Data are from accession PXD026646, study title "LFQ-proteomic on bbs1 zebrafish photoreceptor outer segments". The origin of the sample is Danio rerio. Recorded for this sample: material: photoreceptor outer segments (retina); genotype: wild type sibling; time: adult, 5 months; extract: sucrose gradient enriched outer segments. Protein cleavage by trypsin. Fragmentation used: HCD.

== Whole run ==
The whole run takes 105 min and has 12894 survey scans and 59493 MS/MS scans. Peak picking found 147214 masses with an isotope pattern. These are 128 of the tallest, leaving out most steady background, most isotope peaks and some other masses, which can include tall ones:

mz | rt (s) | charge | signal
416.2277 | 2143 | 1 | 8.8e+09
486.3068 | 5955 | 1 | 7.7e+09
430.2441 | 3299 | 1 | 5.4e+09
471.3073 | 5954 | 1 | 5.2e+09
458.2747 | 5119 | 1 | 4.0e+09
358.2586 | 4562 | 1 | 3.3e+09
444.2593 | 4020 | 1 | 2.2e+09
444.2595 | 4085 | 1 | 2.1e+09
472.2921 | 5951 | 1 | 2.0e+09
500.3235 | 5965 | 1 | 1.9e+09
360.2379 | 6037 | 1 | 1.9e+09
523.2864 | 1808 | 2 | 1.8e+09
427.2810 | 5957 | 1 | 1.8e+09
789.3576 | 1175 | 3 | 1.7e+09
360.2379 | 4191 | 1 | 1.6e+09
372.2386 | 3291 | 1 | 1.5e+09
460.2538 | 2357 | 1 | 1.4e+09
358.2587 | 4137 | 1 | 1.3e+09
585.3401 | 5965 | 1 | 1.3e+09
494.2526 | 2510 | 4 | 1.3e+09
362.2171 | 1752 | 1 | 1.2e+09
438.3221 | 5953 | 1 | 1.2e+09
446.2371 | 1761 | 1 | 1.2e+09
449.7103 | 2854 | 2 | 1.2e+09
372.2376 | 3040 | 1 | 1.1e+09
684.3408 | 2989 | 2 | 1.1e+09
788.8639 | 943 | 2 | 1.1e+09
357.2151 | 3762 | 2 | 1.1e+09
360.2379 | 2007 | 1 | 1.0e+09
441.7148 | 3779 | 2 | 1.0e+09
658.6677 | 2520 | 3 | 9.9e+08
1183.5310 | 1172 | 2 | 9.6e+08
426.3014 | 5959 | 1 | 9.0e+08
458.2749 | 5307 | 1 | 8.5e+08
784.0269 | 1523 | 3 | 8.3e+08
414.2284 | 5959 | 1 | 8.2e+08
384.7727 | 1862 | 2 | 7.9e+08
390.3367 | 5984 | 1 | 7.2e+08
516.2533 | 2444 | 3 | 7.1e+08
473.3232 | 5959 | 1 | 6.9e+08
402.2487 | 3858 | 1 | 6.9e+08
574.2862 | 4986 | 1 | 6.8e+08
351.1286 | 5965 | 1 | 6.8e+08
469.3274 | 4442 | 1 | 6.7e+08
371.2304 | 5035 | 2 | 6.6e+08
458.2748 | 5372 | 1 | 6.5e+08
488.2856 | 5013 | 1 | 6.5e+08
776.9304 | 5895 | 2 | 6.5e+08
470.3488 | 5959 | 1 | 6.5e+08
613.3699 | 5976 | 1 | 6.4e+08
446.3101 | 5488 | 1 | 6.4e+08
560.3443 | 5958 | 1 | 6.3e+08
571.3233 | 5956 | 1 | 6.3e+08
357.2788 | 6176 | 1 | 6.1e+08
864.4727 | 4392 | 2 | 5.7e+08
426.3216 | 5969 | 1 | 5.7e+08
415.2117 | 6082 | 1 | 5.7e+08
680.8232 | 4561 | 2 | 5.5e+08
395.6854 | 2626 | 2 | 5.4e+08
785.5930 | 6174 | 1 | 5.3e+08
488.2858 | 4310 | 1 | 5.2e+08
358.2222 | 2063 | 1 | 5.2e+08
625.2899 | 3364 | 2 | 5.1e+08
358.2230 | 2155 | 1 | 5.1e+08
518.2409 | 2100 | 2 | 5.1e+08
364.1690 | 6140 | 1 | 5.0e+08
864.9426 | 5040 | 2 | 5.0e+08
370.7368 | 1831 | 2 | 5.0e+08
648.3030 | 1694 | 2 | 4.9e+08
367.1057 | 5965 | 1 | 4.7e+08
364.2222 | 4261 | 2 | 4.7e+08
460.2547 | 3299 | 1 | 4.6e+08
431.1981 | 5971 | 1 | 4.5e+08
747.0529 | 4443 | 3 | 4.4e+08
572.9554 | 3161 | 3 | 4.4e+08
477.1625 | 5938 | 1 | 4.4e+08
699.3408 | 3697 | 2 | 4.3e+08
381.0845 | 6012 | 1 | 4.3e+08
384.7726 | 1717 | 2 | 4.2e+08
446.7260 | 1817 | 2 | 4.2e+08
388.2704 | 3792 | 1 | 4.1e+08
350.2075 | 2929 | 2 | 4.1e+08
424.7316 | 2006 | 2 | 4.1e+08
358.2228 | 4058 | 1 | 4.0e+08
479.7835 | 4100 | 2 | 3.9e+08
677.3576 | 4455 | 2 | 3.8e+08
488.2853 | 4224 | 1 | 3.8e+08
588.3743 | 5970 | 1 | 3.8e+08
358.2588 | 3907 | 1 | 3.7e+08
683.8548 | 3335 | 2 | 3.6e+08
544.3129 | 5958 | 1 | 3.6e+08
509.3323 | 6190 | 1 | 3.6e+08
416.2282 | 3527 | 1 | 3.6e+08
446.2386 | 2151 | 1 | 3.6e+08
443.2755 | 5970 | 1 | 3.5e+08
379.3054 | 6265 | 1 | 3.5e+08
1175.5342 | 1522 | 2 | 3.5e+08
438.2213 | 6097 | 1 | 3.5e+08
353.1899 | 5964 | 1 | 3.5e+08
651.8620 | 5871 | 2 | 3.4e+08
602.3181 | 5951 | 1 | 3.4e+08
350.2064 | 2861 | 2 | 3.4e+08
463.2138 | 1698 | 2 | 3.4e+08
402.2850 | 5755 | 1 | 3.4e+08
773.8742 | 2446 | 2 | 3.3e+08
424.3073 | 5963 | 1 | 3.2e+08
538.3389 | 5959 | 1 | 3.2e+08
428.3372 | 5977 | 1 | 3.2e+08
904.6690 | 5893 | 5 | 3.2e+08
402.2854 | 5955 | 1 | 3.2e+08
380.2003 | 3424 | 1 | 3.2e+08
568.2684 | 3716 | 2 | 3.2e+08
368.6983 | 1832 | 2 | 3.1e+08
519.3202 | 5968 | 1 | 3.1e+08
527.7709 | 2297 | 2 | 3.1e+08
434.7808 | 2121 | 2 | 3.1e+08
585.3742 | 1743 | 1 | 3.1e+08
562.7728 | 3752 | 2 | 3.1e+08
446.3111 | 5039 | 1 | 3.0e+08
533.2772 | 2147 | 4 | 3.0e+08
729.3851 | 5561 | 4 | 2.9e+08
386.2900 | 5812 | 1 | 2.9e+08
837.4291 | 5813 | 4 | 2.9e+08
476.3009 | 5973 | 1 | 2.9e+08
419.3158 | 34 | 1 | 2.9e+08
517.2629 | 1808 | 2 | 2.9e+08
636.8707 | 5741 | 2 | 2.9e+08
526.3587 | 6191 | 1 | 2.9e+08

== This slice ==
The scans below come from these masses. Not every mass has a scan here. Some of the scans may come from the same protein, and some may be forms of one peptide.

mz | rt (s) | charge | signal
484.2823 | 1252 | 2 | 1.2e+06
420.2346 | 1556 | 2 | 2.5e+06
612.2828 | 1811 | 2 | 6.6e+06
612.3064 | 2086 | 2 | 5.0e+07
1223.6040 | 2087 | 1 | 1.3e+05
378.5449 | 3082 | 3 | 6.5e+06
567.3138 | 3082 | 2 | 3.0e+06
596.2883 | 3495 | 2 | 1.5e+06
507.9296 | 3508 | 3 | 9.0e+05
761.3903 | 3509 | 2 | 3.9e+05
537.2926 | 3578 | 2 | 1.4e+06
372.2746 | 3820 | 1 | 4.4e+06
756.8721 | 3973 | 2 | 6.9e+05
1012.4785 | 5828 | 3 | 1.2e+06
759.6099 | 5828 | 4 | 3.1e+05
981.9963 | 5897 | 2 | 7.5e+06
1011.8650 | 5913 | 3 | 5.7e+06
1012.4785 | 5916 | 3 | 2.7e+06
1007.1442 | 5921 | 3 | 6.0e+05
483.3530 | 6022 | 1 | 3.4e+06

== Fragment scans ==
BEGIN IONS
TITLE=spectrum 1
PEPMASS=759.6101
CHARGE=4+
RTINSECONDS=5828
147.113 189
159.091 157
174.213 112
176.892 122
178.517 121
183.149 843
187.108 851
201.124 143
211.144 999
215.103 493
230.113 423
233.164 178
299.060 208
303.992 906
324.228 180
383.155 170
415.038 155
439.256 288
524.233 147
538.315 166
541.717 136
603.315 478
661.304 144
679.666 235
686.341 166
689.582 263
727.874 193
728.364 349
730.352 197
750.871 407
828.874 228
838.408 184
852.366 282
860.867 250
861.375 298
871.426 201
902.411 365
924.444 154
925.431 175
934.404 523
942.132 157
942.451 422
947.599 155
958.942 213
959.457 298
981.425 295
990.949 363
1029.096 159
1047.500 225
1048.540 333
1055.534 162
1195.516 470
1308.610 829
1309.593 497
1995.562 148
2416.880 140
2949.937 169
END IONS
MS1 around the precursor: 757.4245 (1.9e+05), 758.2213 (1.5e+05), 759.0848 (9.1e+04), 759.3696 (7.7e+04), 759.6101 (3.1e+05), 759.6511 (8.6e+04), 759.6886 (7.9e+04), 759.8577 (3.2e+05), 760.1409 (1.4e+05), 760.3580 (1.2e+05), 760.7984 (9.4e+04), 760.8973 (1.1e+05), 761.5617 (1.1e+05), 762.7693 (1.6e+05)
Match: DVTQVQEAAILFDM[Oxidation]IQDM[Oxidation]HSQPVMEK (high)
Protein: Phosphodiesterase (pde6c, Q6P4P8)
Fragment ions:
147.113: y1
187.108: a2
215.103: b2
603.315: y5
828.874: y14-CH4SO++
852.366: y14-NH3++
860.867: y14++
861.375: y14++ iso1
871.426: b8
902.411: y15-CH4SO++
924.444: b9-H2O
925.431: b9-NH3
934.404: y15++
942.451: b9
958.942: y16-CH4SO++
990.949: y16++
1047.500: y17++
1055.534: b10
Likely interfering peptide: PIIDVENM[Oxidation]TDLDK [z=2] - b2 211.144, b3 324.228, b4 439.256, y8 981.425, y10 1195.516

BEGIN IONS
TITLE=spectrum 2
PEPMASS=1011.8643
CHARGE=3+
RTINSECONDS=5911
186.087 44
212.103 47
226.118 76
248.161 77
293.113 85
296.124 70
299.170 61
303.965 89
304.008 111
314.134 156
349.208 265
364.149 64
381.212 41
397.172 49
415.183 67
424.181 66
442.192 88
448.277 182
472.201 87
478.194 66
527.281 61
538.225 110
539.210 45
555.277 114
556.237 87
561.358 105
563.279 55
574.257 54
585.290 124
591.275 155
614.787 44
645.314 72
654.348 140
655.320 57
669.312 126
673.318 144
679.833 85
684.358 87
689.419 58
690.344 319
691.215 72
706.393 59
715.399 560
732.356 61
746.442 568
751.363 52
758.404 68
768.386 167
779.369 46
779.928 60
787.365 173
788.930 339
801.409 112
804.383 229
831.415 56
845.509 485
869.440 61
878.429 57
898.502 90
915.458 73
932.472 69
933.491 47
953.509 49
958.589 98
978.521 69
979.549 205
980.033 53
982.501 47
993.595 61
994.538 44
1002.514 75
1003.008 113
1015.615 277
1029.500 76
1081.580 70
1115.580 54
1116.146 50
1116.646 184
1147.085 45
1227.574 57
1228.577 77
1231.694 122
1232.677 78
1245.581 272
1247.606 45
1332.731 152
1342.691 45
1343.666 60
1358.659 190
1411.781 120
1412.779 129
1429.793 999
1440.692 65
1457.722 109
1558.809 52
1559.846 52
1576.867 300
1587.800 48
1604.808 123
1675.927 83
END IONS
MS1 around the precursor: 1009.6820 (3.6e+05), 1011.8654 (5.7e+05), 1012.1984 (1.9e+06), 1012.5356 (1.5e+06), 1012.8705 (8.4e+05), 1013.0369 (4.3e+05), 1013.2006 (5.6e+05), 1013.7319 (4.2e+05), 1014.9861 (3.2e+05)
Match: YEANLVNPQSEIVFPTDTGIVGQIVTTK (very high)
Protein: Phosphodiesterase (pde6c, Q6P4P8)
Fragment ions:
186.087: internal AN
212.103: internal NP
226.118: internal PQ
248.161: y2
293.113: b2
296.124: internal PTD-H2O
299.170: internal ANL
314.134: internal PTD
349.208: y3
364.149: b3
415.183: internal PTDT
442.192: internal PQSE
448.277: y4
472.201: internal PTDTG
478.194: b4
555.277: internal PQSEI
561.358: y5
563.279: a5
574.257: b5-NH3
585.290: internal PTDTGI
591.275: b5
654.348: internal PQSEIV
673.318: b6-NH3
689.419: y6
690.344: b6
706.393: y14-H2O++
715.399: y14++
746.442: y7
779.928: y15-H2O++
787.365: b7-NH3
788.930: y15++
804.383: b7
845.509: y8
958.589: y9
994.538: y19-NH3++
1015.615: y10
1029.500: b9
1116.646: y11
1227.574: b11-H2O
1228.577: b11-H2O iso1
1231.694: y12
1245.581: b11
1332.731: y13
1358.659: b12
1411.781: y14-H2O
1412.779: y14-NH3
1429.793: y14
1440.692: b13-NH3
1457.722: b13
1559.846: y15-NH3
1576.867: y15
1604.808: b14
1675.927: y16

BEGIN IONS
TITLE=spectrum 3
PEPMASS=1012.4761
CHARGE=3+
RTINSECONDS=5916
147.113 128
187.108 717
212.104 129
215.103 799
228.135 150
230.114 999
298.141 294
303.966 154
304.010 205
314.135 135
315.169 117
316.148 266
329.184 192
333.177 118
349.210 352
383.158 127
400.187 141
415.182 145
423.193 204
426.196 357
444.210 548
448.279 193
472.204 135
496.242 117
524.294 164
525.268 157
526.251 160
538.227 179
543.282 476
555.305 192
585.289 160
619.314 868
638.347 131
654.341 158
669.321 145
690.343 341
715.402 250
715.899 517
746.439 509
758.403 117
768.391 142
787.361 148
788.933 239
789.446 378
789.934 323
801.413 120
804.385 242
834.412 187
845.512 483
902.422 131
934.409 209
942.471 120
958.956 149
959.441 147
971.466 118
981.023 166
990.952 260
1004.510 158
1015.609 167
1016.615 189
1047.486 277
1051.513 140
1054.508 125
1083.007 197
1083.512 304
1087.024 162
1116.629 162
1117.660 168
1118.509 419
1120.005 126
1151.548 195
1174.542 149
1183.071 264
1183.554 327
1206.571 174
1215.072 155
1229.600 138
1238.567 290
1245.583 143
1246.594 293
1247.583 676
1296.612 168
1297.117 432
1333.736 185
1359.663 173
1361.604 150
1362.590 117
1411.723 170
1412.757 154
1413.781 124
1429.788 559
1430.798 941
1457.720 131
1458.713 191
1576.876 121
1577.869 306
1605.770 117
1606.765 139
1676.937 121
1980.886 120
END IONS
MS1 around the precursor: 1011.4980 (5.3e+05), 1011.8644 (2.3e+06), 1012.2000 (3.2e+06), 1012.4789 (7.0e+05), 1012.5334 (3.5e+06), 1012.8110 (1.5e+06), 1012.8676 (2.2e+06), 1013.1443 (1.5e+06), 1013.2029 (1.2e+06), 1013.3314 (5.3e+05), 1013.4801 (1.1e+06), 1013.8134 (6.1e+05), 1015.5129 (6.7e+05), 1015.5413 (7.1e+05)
Same neutral mass as scan 1, at another charge. A modification may sit on another residue here, which would move the fragments between the two sites. The peaks in common include that scan's b2, b9, y1, y15++, y16++ and y17++.
Match: DVTQVQEAAILFDMIQDM[Oxidation]HSQPVM[Oxidation]EK (high) or DVTQVQEAAILFDM[Oxidation]IQDMHSQPVM[Oxidation]EK (very low)
Positional isomers that this scan does not fully resolve.
Protein: Phosphodiesterase (pde6c, Q6P4P8)
Fragment ions for the first candidate:
147.113: y1
187.108: a2
215.103: b2
298.141: b3-H2O
316.148: b3
329.184: internal VTQ
400.187: internal QEAA
423.193: y3
426.196: b4-H2O
444.210: b4
525.268: b5-H2O
526.251: b5-NH3
543.282: b5
619.314: y5
834.412: y7
934.409: y15++
942.471: b9
958.956: y16-CH4SO++
971.466: y8
990.952: y16++
1047.486: y17++
1054.508: y9-CH4SO
1083.007: y18++
1083.512: y18++ iso1
1118.509: y9
1174.542: y20-NH3++
1238.567: y21-NH3++
1296.612: y22++
1297.117: y22++ iso1
1361.604: y11
1980.886: y16
Likely interfering peptide: YEANLVNPQSEIVFPTDTGIVGQIVTTK [z=3] - y3 349.210, y4 448.279, y7 746.439, y8 845.512, b11 1245.583, y14 1429.788

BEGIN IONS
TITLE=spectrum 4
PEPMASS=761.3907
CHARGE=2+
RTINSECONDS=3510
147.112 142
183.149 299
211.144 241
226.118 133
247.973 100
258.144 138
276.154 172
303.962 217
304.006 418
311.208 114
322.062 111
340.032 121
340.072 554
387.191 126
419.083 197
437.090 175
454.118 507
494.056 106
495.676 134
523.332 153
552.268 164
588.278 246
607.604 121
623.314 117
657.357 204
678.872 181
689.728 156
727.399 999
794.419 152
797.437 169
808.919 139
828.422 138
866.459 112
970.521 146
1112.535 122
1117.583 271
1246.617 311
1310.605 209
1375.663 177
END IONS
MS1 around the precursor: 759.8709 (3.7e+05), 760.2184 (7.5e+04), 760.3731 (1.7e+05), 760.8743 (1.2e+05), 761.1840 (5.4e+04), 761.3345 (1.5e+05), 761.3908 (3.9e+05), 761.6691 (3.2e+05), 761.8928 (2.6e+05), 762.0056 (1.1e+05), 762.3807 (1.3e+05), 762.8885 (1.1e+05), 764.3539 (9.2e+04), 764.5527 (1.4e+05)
Match: VRC[Carbamidomethyl]EVIAAAFEEK (high)
Protein: Phosphodiesterase (pde6c, Q6P4P8)
Fragment ions:
147.112: y1
258.144: y2-H2O
276.154: y2
387.191: y3-H2O
552.268: y4
623.314: y5
970.521: b9
1117.583: b10
1246.617: b11
1375.663: b12

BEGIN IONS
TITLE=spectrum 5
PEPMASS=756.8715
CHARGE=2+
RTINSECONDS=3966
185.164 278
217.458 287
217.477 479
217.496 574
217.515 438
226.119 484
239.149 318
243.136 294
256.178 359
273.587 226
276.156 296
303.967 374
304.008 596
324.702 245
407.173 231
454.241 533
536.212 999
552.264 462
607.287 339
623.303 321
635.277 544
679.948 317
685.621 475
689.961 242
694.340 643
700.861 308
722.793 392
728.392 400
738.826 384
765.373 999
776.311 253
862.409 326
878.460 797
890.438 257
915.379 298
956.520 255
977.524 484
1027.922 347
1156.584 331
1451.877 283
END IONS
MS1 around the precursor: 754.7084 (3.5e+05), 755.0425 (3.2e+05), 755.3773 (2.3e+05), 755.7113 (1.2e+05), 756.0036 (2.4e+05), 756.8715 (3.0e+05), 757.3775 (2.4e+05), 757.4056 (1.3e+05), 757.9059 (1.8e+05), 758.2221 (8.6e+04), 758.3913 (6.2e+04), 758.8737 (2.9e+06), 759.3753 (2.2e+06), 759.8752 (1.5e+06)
Compared with scan 4, this peptide measures about 9.04 Da lighter. Shared peaks include that scan's y2, y4 and y5.
Match: VRC[Trioxidation]EVIAAAFEEK (high)
Protein: Phosphodiesterase (pde6c, Q6P4P8)
Fragment ions:
239.149: b2-NH3
256.178: b2
276.156: y2
407.173: b3
536.212: b4
552.264: y4
607.287: a5
623.303: y5
635.277: b5
694.340: y6
765.373: y7
878.460: y8
890.438: b8
977.524: y9

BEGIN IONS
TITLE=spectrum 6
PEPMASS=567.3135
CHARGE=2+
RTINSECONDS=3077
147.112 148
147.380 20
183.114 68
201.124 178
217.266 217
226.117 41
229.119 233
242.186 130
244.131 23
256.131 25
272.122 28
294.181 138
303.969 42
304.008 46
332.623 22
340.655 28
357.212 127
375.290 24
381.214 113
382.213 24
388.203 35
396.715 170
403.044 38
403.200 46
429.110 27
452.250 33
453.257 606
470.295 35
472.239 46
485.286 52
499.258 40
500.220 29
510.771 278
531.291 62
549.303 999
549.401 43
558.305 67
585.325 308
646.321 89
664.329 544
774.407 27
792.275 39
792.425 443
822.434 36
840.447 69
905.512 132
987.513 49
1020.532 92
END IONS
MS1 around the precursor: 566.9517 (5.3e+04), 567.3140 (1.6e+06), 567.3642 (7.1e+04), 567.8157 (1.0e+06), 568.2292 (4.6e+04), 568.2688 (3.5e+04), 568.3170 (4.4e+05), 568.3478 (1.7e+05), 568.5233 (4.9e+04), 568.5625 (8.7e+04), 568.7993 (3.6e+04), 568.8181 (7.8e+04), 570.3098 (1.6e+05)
Match: LDIKDPASFK (very high)
Protein: Phosphodiesterase (pde6c, Q6P4P8)
Fragment ions:
147.112: y1
201.124: a2
229.119: b2
242.186: internal IK
244.131: internal KD
256.131: internal PAS
294.181: y2
357.212: internal DIK
381.214: y3
388.203: y7-NH3++
396.715: y7++
403.200: internal PASF
452.250: y4
453.257: y8++
470.295: b4
472.239: internal DIKD
510.771: y9++
531.291: y5-H2O
549.303: y5
558.305: precursor-H2O++
585.325: b5
646.321: y6-H2O
664.329: y6
774.407: y7-H2O
792.425: y7
822.434: b8-H2O
840.447: b8
905.512: y8
987.513: b9
1020.532: y9

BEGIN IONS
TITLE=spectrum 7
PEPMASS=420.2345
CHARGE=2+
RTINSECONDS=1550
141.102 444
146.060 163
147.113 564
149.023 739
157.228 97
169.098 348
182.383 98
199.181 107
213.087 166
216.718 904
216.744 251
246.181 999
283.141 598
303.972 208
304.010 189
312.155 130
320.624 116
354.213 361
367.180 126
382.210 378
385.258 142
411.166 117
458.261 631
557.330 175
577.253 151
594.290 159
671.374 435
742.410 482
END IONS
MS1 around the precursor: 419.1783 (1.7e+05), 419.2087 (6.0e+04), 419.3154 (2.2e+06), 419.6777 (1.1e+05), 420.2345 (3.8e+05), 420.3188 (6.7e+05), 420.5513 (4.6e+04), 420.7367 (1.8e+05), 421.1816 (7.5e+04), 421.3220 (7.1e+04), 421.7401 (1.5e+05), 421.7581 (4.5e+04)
Match: PANVPDVK (very high)
Protein: Phosphodiesterase (pde6c, Q6P4P8)
Fragment ions:
141.102: a2
147.113: y1
169.098: b2
213.087: internal PD
246.181: y2
283.141: b3
312.155: internal VPD
354.213: a4
382.210: b4
458.261: y4
557.330: y5
594.290: b6
671.374: y6
742.410: y7

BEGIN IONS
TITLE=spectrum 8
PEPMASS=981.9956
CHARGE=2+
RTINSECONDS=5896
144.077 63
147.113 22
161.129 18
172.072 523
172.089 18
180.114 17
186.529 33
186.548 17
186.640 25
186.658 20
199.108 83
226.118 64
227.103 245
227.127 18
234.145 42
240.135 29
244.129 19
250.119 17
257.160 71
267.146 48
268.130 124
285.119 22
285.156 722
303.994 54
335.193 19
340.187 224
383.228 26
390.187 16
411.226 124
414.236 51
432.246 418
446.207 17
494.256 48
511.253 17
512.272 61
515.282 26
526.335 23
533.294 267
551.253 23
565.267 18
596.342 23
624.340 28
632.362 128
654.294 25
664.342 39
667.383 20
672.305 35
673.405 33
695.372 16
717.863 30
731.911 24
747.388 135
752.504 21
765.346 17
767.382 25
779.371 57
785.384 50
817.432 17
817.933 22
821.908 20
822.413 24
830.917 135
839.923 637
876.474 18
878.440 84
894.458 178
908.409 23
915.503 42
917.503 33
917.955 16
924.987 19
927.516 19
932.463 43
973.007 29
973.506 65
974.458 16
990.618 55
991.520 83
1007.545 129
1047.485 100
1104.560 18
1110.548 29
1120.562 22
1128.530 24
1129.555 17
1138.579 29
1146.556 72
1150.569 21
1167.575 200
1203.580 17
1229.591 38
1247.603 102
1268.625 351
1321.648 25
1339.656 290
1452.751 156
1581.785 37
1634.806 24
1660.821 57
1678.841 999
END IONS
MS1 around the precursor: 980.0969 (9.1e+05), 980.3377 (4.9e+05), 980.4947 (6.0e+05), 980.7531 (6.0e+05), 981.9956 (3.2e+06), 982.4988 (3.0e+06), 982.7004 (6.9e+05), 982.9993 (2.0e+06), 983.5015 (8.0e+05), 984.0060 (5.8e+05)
Match: NGIPELATC[Carbamidomethyl]LFDVTPTSK (very high)
Protein: Phosphodiesterase (pde6c, Q6P4P8)
Fragment ions:
144.077: a2
147.113: y1
172.072: b2
199.108: internal TP
227.103: internal PE
234.145: y2
257.160: a3
267.146: b3-H2O
268.130: b3-NH3
285.156: b3
335.193: y3
340.187: internal IPE
411.226: internal PELA
414.236: y4-H2O
432.246: y4
446.207: internal LATC[Carbamidomethyl]
511.253: b5
512.272: internal PELAT
515.282: y5-H2O
533.294: y5
596.342: a6
624.340: b6
632.362: y6
667.383: a7
672.305: internal PELATC[Carbamidomethyl]
695.372: b7
717.863: y13-H2O++
747.388: y7
830.917: y15-H2O++
839.923: y15++
894.458: y8
1007.545: y9
1167.575: y10
1268.625: y11
1321.648: y12-H2O
1339.656: y12
1452.751: y13
1581.785: y14
1660.821: y15-H2O
1678.841: y15

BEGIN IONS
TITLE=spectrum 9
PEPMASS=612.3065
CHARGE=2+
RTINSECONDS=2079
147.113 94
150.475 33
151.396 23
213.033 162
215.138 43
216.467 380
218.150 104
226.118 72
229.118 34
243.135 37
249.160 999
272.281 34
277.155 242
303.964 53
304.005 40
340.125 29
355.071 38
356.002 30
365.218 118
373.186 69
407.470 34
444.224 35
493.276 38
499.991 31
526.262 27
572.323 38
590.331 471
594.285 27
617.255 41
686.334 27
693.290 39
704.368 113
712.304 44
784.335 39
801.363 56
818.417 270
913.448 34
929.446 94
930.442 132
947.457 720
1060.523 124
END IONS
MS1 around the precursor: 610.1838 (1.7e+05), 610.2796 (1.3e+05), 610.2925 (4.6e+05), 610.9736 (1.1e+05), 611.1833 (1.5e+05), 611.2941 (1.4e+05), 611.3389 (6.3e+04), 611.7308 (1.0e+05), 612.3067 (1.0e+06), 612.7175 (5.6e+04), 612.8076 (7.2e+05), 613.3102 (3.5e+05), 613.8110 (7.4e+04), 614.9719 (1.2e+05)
Match: YLENNPQFAK (very high)
Protein: Phosphodiesterase (pde6c, Q6P4P8)
Fragment ions:
147.113: y1
215.138: internal LE-CO
218.150: y2
226.118: internal PQ
243.135: internal LE
249.160: a2
277.155: b2
365.218: y3
373.186: internal PQF
444.224: internal PQFA
493.276: y4
590.331: y5
617.255: b5-NH3
704.368: y6
818.417: y7
929.446: y8-H2O
947.457: y8

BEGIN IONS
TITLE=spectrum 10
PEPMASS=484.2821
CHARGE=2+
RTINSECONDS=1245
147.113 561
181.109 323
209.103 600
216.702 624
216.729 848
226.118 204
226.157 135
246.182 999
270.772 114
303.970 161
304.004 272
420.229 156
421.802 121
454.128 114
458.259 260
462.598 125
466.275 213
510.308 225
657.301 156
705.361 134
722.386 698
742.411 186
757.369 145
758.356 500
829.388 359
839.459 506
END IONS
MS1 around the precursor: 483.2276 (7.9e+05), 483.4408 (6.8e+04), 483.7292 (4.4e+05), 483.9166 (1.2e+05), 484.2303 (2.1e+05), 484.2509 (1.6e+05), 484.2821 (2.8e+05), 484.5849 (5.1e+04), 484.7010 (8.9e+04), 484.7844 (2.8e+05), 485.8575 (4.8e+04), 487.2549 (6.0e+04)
Relative to scan 7, this peptide measures about 128.10 Da heavier. Recurring here: that scan's y1, y2, y4 and y7. Shifted by that mass: scan 7's b4 to 510.308 (b5 here), b6 to 722.386 (b7 here).
Match: KPANVPDVK (very high)
Protein: Phosphodiesterase (pde6c, Q6P4P8)
Fragment ions:
147.113: y1
226.157: b2
246.182: y2
420.229: y8++
458.259: y4
510.308: b5
705.361: b7-NH3
722.386: b7
742.411: y7
839.459: y8

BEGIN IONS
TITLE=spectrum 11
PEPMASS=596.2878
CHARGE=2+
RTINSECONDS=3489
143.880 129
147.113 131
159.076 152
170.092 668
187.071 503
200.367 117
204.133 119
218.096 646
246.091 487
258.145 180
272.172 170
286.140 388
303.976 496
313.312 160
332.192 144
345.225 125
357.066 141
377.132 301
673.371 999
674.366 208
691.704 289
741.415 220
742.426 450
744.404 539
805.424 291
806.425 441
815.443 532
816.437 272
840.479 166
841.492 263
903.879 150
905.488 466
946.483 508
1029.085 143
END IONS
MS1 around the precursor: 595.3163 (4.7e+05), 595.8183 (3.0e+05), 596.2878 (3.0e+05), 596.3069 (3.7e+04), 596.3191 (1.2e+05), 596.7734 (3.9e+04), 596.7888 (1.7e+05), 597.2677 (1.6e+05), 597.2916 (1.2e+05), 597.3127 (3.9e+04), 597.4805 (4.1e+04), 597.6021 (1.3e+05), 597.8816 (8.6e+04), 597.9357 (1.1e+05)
Match: NMMAAPLMQGK (very high)
Protein: Phosphodiesterase (pde6c, Q6P4P8)
Fragment ions:
147.113: y1
204.133: y2
218.096: a2
246.091: b2
332.192: y3
377.132: b3
673.371: y6
744.404: y7
815.443: y8
946.483: y9

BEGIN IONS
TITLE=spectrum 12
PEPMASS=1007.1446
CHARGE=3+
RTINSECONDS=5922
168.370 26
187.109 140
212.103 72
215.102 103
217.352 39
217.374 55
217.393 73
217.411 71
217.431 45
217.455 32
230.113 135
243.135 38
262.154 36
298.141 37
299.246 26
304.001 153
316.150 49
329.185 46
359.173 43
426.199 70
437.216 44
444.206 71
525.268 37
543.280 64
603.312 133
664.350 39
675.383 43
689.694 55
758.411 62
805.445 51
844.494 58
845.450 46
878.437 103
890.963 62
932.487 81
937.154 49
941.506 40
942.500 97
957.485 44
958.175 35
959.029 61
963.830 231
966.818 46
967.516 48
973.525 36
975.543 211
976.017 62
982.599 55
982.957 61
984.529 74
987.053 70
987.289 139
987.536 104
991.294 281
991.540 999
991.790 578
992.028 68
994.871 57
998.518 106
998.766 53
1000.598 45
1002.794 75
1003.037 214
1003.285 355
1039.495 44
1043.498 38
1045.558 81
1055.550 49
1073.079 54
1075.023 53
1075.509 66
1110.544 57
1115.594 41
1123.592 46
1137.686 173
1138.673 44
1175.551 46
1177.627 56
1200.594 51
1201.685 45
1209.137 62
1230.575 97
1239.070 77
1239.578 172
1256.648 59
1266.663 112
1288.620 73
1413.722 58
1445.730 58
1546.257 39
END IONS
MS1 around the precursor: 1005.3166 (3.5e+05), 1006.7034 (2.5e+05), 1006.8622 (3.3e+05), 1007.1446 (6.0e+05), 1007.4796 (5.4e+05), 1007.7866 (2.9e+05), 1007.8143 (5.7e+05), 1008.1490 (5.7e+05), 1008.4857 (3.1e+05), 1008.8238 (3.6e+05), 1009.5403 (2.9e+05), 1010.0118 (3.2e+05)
Relative to scan 3, the neutral mass is about 15.99 Da lighter. Shared peaks include that scan's b2, b3, b4 and b5. Moved by the same mass, divided by the ion's charge: scan 3's y5 to 603.312, y16++ to 982.957, y17++ to 1039.495, y18++ to 1075.023, y22++ to 1288.620.
Match: DVTQVQEAAILFDMIQDM[Oxidation]HSQPVMEK (low) or DVTQVQEAAILFDM[Oxidation]IQDMHSQPVMEK (very low)
Positional isomers that this scan does not fully resolve.
Protein: Phosphodiesterase (pde6c, Q6P4P8)
Fragment ions for the first candidate:
187.109: a2
215.102: b2
298.141: b3-H2O
316.150: b3
426.199: b4-H2O
444.206: b4
525.268: b5-H2O
543.280: b5
603.312: y5
982.957: y16++
1039.495: y17++
1055.550: b10
1075.023: y18++
1110.544: y19++
1230.575: y21-NH3++
1239.070: y21++
1239.578: y21++ iso1
1288.620: y22++

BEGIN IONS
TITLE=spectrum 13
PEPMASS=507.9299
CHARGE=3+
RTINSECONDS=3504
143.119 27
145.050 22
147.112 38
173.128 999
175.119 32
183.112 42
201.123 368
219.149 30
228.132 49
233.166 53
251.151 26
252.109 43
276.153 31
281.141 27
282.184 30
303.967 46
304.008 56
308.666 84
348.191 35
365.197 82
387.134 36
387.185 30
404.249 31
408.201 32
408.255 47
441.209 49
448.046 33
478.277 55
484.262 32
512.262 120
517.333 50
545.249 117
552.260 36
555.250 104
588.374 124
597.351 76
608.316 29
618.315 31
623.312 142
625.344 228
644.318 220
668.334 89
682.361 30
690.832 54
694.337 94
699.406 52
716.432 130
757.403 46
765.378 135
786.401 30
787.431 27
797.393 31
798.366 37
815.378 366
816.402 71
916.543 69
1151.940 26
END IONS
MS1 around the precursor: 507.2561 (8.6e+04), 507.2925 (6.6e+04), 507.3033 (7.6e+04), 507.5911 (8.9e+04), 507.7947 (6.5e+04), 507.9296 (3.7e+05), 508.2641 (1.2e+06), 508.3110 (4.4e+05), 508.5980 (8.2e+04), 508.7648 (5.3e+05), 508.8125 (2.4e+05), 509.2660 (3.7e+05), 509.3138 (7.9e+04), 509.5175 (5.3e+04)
Same neutral mass as scan 4, at another charge and at about the same time. Shared peaks include scan 4's y1, y2, y4 and y5.
Match: VRC[Carbamidomethyl]EVIAAAFEEK (very high)
Protein: Phosphodiesterase (pde6c, Q6P4P8)
Fragment ions:
147.112: y1
276.153: y2
387.185: y3-H2O
545.249: b4
552.260: y4
623.312: y5
644.318: b5
694.337: y6
757.403: b6
765.378: y7
Likely interfering peptide: VTVQALSGLK [z=2] - b2 201.123, y4 404.249, y5 517.333, y6 588.374, b7 699.406, y7 716.432, y9 916.543

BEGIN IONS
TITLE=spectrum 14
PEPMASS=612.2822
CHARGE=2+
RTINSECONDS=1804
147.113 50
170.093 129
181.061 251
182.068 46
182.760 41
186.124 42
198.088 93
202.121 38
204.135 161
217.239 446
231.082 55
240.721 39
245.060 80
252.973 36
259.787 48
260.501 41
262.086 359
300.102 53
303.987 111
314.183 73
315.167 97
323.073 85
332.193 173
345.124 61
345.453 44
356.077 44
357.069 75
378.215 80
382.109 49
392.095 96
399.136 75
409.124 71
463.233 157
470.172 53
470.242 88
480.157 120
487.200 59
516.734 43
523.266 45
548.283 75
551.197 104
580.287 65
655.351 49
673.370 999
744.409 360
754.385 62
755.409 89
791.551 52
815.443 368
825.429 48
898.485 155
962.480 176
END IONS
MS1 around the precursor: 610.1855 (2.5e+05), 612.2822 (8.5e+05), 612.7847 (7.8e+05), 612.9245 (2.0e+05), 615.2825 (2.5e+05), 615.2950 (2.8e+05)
Compared with scan 11, this peptide measures about 31.99 Da heavier. Shared peaks include that scan's y1, y2, y3, y6, y7 and y8. Shifted by that mass: that scan's b3 to 409.124.
Match: NM[Oxidation]M[Oxidation]AAPLMQGK (very high)
Protein: Phosphodiesterase (pde6c, Q6P4P8)
Fragment ions:
147.113: y1
186.124: y2-H2O
198.088: b2-CH4SO
204.135: y2
245.060: b2-NH3
262.086: b2
314.183: y3-H2O
315.167: y3-NH3
332.193: y3
345.124: b3-CH4SO
392.095: b3-NH3
409.124: b3
463.233: y4
470.242: internal PLMQ
480.157: b4
487.200: b5-CH4SO
551.197: b5
580.287: precursor-CH4SO++
673.370: y6
744.409: y7
815.443: y8
898.485: y9-CH4SO
962.480: y9

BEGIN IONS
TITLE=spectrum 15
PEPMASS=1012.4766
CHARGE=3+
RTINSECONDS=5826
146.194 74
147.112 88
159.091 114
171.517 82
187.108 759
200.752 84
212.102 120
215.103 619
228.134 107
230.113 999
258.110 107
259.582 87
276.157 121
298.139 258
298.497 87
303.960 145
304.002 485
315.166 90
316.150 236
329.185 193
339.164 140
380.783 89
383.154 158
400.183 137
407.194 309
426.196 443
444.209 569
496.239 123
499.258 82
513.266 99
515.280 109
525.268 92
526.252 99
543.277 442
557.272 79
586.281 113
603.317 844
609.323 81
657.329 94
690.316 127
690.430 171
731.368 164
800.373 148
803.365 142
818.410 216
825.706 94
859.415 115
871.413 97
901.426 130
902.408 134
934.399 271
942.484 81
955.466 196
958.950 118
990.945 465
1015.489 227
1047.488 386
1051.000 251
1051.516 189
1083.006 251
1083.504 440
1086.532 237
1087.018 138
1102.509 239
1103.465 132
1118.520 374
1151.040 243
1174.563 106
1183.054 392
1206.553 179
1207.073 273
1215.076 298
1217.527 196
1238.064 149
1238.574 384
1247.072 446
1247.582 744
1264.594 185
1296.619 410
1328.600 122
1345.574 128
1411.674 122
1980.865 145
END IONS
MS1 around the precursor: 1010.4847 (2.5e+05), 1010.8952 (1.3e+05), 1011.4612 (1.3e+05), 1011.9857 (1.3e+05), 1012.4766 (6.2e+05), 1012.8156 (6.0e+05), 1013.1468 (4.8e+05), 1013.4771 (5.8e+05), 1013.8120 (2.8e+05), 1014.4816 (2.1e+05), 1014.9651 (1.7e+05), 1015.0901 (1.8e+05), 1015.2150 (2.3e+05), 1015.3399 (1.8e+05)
Same precursor as scan 3. A modification may sit on another residue here, which would move the fragments between the two sites. Shared peaks include scan 3's b5, y1, y15++, y16, y16++, y17++, y18++ and y22++.
Match: DVTQVQEAAILFDM[Oxidation]IQDM[Oxidation]HSQPVMEK (very high)
Protein: Phosphodiesterase (pde6c, Q6P4P8)
Fragment ions:
147.112: y1
187.108: a2
212.102: internal TQ-H2O
215.103: b2
228.134: internal QV
230.113: internal TQ
258.110: internal QE
276.157: y2
298.139: b3-H2O
316.150: b3
400.183: internal QEAA
407.194: y3
426.196: b4-H2O
444.209: b4
515.280: a5
525.268: b5-H2O
526.252: b5-NH3
543.277: b5
586.281: y5-NH3
603.317: y5
731.368: y6
800.373: b7
803.365: y13++
818.410: y7
871.413: b8
902.408: y15-CH4SO++
934.399: y15++
955.466: y8
958.950: y16-CH4SO++
990.945: y16++
1015.489: y17-CH4SO++
1047.488: y17++
1051.000: y18-CH4SO++
1083.006: y18++
1083.504: y18++ iso1
1086.532: y19-CH4SO++
1102.509: y9
1118.520: y19++
1151.040: y20-CH4SO++
1183.054: y20++
1215.076: y21-CH4SO++
1217.527: y10
1238.064: y21-H2O++
1238.574: y21-NH3++
1247.072: y21++
1247.582: y21++ iso1
1296.619: y22++
1345.574: y11
1980.865: y16

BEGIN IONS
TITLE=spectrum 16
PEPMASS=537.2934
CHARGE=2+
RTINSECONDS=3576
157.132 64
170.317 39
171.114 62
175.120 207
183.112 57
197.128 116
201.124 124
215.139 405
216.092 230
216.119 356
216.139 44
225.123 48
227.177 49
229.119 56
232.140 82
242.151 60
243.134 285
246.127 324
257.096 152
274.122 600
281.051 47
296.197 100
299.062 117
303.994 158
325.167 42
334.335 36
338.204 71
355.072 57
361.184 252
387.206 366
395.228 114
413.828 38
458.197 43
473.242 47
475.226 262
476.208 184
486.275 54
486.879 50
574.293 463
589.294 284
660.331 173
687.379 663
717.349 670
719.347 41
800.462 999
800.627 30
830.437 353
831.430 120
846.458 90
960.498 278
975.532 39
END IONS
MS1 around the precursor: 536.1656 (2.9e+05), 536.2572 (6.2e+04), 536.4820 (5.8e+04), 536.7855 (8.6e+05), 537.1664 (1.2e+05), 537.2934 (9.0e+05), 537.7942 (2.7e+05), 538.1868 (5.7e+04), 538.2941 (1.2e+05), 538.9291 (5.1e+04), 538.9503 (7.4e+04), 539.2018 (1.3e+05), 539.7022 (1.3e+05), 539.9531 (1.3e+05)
Match: IC[Carbamidomethyl]LLVNADR (very high)
Protein: Phosphodiesterase (pde6c, Q6P4P8)
Fragment ions:
175.120: y1
227.177: internal LL
246.127: a2
274.122: b2
361.184: y3
387.206: b3
458.197: y4-NH3
475.226: y4
486.275: internal C[Carbamidomethyl]LLV
574.293: y5
687.379: y6
800.462: y7
960.498: y8
Likely interfering peptide: ELLGALDEGR [z=2] - y2 232.140, b2 243.134, y4 476.208, y5 589.294, y6 660.331, y7 717.349, y8 830.437

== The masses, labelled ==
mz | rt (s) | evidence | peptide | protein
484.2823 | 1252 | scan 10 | KPANVPDVK | pde6c
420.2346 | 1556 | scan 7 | PANVPDVK | pde6c
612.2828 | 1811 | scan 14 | NM[Oxidation]M[Oxidation]AAPLMQGK | pde6c
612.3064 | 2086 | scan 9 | YLENNPQFAK | pde6c
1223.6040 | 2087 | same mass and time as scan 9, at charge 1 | YLENNPQFAK | pde6c
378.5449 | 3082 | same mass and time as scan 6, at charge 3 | LDIKDPASFK | pde6c
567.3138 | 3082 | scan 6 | LDIKDPASFK | pde6c
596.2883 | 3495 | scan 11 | NMMAAPLMQGK | pde6c
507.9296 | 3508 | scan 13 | VRC[Carbamidomethyl]EVIAAAFEEK | pde6c
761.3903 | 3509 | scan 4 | VRC[Carbamidomethyl]EVIAAAFEEK | pde6c
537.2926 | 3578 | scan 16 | IC[Carbamidomethyl]LLVNADR | pde6c
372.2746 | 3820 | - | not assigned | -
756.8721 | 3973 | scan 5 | VRC[Trioxidation]EVIAAAFEEK | pde6c
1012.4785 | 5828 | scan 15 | DVTQVQEAAILFDM[Oxidation]IQDM[Oxidation]HSQPVMEK | pde6c
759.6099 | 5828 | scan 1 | DVTQVQEAAILFDM[Oxidation]IQDM[Oxidation]HSQPVMEK | pde6c
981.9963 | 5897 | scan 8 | NGIPELATC[Carbamidomethyl]LFDVTPTSK | pde6c
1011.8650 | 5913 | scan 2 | YEANLVNPQSEIVFPTDTGIVGQIVTTK | pde6c
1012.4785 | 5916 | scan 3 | DVTQVQEAAILFDMIQDM[Oxidation]HSQPVM[Oxidation]EK (site uncertain) | pde6c
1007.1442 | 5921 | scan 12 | DVTQVQEAAILFDMIQDM[Oxidation]HSQPVMEK (site uncertain) | pde6c
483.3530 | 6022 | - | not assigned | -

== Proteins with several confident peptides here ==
- Scans 1, 2, 3, 4, 5, 6, 7, 8, 9, 10, 11, 12, 13, 14, 15 and 16: 10 peptides of Phosphodiesterase (pde6c, Q6P4P8). These scans cover residues 10-19, 26-74, 83-91, 101-155 and 174-184 of its 852 residues.